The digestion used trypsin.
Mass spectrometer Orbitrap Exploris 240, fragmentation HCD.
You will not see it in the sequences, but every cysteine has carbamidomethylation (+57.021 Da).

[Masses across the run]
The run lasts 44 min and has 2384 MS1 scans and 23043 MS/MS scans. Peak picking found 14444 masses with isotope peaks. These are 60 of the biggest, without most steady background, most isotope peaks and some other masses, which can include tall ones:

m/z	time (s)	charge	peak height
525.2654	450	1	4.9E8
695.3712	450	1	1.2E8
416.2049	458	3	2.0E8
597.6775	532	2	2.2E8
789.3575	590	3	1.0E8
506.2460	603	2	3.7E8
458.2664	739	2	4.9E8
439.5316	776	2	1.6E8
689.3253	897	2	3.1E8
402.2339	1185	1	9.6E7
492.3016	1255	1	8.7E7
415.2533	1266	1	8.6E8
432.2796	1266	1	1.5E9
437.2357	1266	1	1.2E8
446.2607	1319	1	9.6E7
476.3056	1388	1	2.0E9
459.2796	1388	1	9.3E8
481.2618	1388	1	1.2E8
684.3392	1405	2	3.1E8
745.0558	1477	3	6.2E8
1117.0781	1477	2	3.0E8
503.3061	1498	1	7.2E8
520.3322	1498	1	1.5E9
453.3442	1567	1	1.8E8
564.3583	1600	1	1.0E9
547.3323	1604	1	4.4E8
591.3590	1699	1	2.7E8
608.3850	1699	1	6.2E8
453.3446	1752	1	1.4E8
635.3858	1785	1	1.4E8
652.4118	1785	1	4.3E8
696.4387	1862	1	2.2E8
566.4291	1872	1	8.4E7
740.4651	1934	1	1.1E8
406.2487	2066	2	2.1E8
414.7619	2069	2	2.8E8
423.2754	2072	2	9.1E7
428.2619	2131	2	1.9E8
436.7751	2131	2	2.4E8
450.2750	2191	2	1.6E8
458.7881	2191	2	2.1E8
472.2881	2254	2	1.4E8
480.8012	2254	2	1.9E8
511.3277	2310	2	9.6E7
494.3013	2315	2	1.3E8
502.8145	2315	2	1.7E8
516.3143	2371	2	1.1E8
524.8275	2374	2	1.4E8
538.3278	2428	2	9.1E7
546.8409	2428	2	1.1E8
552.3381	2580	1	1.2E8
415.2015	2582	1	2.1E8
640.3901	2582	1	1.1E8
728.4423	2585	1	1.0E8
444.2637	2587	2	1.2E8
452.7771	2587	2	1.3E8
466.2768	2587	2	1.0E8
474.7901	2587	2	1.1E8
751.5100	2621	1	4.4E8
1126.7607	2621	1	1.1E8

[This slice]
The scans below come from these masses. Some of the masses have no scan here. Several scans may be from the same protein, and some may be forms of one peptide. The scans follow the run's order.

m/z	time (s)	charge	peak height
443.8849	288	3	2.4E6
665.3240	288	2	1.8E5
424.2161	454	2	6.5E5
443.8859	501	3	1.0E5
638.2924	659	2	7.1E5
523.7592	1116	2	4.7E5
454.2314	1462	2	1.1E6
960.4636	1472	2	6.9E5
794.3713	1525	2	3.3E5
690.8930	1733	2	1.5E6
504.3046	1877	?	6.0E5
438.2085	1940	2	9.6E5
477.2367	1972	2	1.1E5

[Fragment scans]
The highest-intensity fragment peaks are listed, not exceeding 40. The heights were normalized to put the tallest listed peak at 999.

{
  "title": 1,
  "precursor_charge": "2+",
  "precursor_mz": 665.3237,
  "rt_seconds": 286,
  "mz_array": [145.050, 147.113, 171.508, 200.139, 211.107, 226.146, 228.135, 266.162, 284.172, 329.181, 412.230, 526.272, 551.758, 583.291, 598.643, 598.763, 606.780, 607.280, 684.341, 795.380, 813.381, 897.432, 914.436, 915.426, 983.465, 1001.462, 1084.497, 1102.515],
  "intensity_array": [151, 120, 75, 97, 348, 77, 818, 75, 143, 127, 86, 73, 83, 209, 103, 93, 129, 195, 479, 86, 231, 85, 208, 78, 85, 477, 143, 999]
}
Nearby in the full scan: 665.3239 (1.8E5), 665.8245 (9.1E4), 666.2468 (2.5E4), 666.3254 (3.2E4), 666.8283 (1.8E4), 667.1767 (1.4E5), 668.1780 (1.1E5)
Peak labels: 147.113 -> y1; 200.139 -> a2; 211.107 -> b2-NH3; 228.135 -> b2; 266.162 -> y2-H2O; 284.172 -> y2; 329.181 -> b3; 412.230 -> y3; 526.272 -> y4; 551.758 -> y10++; 583.291 -> y5; 606.780 -> y11-H2O++; 607.280 -> y11-NH3++; 684.341 -> y6; 795.380 -> y7-H2O; 813.381 -> y7; 914.436 -> y8; 983.465 -> y9-H2O; 1001.462 -> y9; 1084.497 -> y10-H2O; 1102.515 -> y10
Interpretation: VQTSTETGNQHK
Certainty: 99%

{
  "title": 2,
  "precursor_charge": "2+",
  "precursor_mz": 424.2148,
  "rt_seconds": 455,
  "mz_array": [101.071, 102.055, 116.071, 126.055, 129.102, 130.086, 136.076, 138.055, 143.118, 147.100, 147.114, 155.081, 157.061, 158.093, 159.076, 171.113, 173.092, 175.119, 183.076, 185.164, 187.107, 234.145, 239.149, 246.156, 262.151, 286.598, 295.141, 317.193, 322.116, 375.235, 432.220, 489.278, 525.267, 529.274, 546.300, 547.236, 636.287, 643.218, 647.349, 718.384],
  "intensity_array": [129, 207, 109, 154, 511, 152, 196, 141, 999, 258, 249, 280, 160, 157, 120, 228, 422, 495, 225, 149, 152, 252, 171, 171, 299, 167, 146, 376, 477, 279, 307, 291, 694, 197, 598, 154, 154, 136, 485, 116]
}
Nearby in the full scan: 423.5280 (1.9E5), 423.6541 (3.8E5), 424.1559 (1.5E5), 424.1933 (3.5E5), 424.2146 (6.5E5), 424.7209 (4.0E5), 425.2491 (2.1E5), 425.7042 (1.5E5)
Peak labels: 102.055 -> a1; 158.093 -> y1-NH3; 173.092 -> a2; 175.119 -> y1; 183.076 -> b2-H2O; 262.151 -> y2; 375.235 -> y3; 489.278 -> y4; 529.274 -> y5-NH3; 546.300 -> y5; 647.349 -> y6; 718.384 -> y7
Interpretation: EATGNLSR
Certainty: 90%

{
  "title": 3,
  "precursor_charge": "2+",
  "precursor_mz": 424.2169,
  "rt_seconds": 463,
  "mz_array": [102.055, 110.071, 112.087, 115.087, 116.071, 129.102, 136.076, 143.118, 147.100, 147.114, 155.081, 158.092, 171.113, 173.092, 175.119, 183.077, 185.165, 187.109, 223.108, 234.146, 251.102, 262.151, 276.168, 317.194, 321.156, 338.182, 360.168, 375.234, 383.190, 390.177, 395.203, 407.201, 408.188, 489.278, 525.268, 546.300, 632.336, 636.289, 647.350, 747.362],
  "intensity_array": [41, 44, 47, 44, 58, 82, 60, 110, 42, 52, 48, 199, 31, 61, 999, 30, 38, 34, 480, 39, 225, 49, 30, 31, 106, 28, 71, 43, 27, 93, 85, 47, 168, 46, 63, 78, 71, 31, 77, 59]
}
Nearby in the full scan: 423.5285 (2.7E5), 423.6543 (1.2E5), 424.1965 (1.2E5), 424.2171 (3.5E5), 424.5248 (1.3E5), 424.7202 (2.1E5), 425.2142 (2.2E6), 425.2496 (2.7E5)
Same precursor as scan 2 and at about the same time. Recurring here: that scan's y1, y2, y3, y4, y5 and y6.
Peak labels: 102.055 -> a1; 112.087 -> imm. R-NH3; 158.092 -> y1-NH3; 173.092 -> a2; 175.119 -> y1; 183.077 -> b2-H2O; 262.151 -> y2; 375.234 -> y3; 489.278 -> y4; 546.300 -> y5; 647.350 -> y6
Interpretation: EATGNLSR
Certainty: 99%

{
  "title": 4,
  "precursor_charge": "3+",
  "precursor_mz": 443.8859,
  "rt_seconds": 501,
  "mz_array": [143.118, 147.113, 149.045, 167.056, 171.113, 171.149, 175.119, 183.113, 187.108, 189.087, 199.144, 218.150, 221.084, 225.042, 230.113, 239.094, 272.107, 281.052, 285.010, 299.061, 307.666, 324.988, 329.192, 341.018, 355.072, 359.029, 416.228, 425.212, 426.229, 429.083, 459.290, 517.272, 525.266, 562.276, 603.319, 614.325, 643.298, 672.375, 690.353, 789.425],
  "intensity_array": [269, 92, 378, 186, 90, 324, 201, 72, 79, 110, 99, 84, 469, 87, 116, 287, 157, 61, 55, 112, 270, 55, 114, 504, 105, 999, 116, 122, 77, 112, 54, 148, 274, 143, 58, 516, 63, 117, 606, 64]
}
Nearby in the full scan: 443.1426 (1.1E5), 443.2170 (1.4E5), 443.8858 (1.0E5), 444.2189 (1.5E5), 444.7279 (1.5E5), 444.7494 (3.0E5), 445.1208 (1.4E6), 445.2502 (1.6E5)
Peak labels: 147.113 -> y1; 517.272 -> b5
Interpretation: VQTSTETGNQHK
Certainty: 60%

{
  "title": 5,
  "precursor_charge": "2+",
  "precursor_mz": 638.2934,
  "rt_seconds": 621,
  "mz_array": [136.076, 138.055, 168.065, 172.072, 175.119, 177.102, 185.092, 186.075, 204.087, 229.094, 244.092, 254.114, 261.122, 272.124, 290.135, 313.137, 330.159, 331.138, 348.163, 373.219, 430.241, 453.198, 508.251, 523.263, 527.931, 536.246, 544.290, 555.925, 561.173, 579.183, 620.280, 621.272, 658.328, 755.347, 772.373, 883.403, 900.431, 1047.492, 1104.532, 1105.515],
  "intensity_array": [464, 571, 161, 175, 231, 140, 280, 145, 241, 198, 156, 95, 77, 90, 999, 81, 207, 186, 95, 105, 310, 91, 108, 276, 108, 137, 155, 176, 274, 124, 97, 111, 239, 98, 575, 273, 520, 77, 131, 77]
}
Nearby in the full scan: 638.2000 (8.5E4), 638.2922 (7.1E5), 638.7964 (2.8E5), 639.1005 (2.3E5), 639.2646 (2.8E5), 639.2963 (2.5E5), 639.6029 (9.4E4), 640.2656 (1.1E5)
Peak labels: 172.072 -> b2; 175.119 -> y1; 229.094 -> b3; 373.219 -> y3; 430.241 -> y4; 544.290 -> y5; 658.328 -> y6; 755.347 -> y7-NH3; 772.373 -> y7; 883.403 -> y8-NH3; 900.431 -> y8; 1047.492 -> y9; 1104.532 -> y10
Interpretation: GNGFQNNNGPTR
Certainty: 99%

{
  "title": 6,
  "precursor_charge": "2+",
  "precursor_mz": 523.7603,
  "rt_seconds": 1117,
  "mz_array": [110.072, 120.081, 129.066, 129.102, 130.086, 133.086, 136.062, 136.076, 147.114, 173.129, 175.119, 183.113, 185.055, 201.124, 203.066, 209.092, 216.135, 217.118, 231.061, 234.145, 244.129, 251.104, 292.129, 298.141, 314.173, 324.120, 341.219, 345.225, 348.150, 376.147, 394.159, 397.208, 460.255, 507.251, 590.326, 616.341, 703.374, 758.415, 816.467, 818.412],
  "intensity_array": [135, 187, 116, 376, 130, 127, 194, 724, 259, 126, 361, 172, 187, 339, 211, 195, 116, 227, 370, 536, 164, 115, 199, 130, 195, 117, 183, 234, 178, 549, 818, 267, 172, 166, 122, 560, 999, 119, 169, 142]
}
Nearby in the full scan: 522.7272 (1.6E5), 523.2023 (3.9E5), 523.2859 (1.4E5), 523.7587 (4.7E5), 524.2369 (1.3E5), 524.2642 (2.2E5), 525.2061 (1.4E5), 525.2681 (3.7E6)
Peak labels: 175.119 -> y1; 203.066 -> a2; 231.061 -> b2; 244.129 -> internal-SGV; 314.173 -> internal-VDV; 345.225 -> y3; 460.255 -> y4; 616.341 -> y6; 703.374 -> y7
Interpretation: DDLSGVDVAR
Certainty: 99%

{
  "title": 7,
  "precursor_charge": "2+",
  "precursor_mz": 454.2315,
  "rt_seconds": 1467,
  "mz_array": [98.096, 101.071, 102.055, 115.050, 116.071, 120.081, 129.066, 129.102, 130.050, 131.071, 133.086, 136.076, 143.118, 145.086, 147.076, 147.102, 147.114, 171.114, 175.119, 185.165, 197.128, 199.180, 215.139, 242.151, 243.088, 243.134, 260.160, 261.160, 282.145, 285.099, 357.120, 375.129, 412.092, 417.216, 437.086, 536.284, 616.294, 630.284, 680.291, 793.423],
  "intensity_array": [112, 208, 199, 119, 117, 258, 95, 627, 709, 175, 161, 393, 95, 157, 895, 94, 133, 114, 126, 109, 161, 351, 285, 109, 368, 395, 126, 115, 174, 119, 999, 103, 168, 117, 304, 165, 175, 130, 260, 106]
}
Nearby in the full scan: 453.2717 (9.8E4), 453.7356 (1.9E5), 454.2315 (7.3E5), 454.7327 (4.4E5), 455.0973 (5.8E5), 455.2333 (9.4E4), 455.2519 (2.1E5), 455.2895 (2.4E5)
Peak labels: 101.071 -> a1; 102.055 -> imm. E; 129.066 -> y1-H2O; 130.050 -> y1-NH3; 136.076 -> imm. Y; 147.076 -> y1; 242.151 -> b2; 243.134 -> y2-NH3; 260.160 -> y2; 282.145 -> b3-NH3; 630.284 -> b6-H2O
Interpretation: QLGYGELQ
Certainty: 90%

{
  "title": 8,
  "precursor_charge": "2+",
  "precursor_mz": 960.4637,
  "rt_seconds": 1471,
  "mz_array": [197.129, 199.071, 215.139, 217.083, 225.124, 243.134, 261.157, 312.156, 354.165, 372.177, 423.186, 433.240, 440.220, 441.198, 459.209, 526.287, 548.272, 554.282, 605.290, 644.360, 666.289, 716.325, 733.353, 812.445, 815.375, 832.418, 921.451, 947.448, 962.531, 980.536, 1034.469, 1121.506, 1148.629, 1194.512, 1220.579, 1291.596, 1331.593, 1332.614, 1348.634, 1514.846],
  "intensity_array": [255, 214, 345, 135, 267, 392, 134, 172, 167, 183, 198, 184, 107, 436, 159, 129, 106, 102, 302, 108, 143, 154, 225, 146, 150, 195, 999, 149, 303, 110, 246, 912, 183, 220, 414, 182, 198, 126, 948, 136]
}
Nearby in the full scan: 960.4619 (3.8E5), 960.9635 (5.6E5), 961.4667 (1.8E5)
Peak labels: 199.071 -> internal-ES-H2O; 215.139 -> a2; 217.083 -> internal-ES; 225.124 -> b2-H2O; 243.134 -> b2; 261.157 -> y2; 354.165 -> b3-H2O; 372.177 -> b3; 433.240 -> y4; 441.198 -> b4-H2O; 459.209 -> b4; 548.272 -> y5; 554.282 -> b5-H2O; 605.290 -> y6; 716.325 -> y7-NH3; 733.353 -> y7; 832.418 -> y8; 947.448 -> y9; 1034.469 -> y10; 1121.506 -> y11; 1220.579 -> y12; 1291.596 -> y13; 1331.593 -> y14-NH3; 1348.634 -> y14
Interpretation: ELESIGAVSSDVQGDTANK
Certainty: 99%

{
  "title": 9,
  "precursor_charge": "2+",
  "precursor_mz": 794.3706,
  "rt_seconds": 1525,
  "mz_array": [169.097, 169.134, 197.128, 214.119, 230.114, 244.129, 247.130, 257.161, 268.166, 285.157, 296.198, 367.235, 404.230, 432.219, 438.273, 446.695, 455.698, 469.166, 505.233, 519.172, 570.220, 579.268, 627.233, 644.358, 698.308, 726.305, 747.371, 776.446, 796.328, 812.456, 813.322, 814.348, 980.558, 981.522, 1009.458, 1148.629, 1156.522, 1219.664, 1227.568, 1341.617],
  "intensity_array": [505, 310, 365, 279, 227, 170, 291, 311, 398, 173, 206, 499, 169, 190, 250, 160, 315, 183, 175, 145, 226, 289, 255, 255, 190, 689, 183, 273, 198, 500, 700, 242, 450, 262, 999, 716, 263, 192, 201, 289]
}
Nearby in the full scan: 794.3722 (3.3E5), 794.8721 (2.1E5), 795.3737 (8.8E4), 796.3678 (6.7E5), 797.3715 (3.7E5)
Peak labels: 214.119 -> internal-GGV; 244.129 -> internal-GVS; 247.130 -> y2; 285.157 -> internal-AGGV; 446.695 -> b9-H2O++; 455.698 -> b9++; 469.166 -> b4; 505.233 -> b10++; 570.220 -> b5; 579.268 -> y6; 627.233 -> b6; 698.308 -> a7; 726.305 -> b7; 813.322 -> b8; 1009.458 -> b10; 1156.522 -> b11; 1227.568 -> b12; 1341.617 -> b14
Interpretation: SEHDTGVSPVFAGGVE
Certainty: 99%

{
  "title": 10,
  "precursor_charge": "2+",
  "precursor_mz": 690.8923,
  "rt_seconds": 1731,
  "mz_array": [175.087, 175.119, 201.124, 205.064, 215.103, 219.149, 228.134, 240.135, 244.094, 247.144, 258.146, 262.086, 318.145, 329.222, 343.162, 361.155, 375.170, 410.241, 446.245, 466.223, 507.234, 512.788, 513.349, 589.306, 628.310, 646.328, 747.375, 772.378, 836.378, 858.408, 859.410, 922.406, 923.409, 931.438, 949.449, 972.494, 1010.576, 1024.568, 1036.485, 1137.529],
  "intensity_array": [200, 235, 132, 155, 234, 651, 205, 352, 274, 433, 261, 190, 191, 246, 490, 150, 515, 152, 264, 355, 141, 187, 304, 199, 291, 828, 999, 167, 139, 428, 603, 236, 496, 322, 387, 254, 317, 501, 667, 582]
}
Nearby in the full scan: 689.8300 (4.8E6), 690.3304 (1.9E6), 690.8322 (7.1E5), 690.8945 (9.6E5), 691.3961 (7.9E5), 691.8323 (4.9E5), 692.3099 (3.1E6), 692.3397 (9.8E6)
Peak labels: 201.124 -> b2; 240.135 -> b3-H2O; 258.146 -> b3; 512.788 -> y10++; 1024.568 -> y10
Interpretation: LSGVPEADVPGLVK
Certainty: 90%

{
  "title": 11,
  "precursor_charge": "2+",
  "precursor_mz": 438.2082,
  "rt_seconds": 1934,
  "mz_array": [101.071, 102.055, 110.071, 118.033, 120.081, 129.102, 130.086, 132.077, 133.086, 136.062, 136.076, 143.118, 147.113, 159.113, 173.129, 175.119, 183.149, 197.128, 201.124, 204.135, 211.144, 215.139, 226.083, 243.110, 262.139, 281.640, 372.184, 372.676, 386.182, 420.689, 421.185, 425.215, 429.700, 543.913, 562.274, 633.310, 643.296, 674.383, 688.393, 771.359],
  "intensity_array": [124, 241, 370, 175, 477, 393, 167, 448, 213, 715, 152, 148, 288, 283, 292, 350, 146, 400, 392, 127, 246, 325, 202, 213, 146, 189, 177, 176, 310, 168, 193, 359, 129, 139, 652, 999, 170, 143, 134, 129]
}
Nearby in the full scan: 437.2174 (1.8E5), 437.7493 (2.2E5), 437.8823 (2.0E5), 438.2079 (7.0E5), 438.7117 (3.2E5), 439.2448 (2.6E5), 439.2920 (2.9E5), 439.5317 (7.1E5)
Peak labels: 101.071 -> imm. Q; 110.071 -> imm. H; 136.076 -> imm. Y; 175.119 -> y1; 226.083 -> b2-NH3; 243.110 -> b2; 281.640 -> y4++; 372.184 -> y6-H2O++; 372.676 -> y6-NH3++; 425.215 -> y3; 429.700 -> p-NH3++; 562.274 -> y4; 633.310 -> y5
Interpretation: NQAHSYR
Certainty: 90%

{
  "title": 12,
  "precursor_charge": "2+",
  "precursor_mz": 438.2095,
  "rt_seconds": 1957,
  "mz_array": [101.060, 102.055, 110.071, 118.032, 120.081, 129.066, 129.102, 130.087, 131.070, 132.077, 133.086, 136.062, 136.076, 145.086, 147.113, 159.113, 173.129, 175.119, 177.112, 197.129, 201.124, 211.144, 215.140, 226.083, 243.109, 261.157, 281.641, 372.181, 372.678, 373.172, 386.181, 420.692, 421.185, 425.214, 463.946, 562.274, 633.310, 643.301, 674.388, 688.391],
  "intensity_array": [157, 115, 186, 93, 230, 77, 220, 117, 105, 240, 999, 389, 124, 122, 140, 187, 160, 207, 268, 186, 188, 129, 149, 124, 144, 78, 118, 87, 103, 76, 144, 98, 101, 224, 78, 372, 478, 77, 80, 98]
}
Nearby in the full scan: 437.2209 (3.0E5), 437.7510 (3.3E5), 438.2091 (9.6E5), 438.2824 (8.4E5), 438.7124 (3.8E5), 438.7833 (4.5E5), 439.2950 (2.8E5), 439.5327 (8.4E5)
The same precursor as scan 11 and at about the same time. Recurring here: that scan's b2, y1, y3, y4, y4++ and y5.
Peak labels: 110.071 -> imm. H; 136.076 -> imm. Y; 175.119 -> y1; 226.083 -> b2-NH3; 243.109 -> b2; 281.641 -> y4++; 372.181 -> y6-H2O++; 372.678 -> y6-NH3++; 425.214 -> y3; 562.274 -> y4; 633.310 -> y5
Interpretation: NQAHSYR
Certainty: 95%

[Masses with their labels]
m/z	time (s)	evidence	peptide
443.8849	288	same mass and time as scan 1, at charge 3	VQTSTETGNQHK
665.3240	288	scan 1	VQTSTETGNQHK
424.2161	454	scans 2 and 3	EATGNLSR
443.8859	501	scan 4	VQTSTETGNQHK (uncertain)
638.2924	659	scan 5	GNGFQNNNGPTR
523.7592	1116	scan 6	DDLSGVDVAR
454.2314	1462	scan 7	QLGYGELQ
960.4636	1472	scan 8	ELESIGAVSSDVQGDTANK
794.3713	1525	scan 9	SEHDTGVSPVFAGGVE
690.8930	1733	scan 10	LSGVPEADVPGLVK
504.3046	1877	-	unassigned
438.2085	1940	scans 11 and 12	NQAHSYR
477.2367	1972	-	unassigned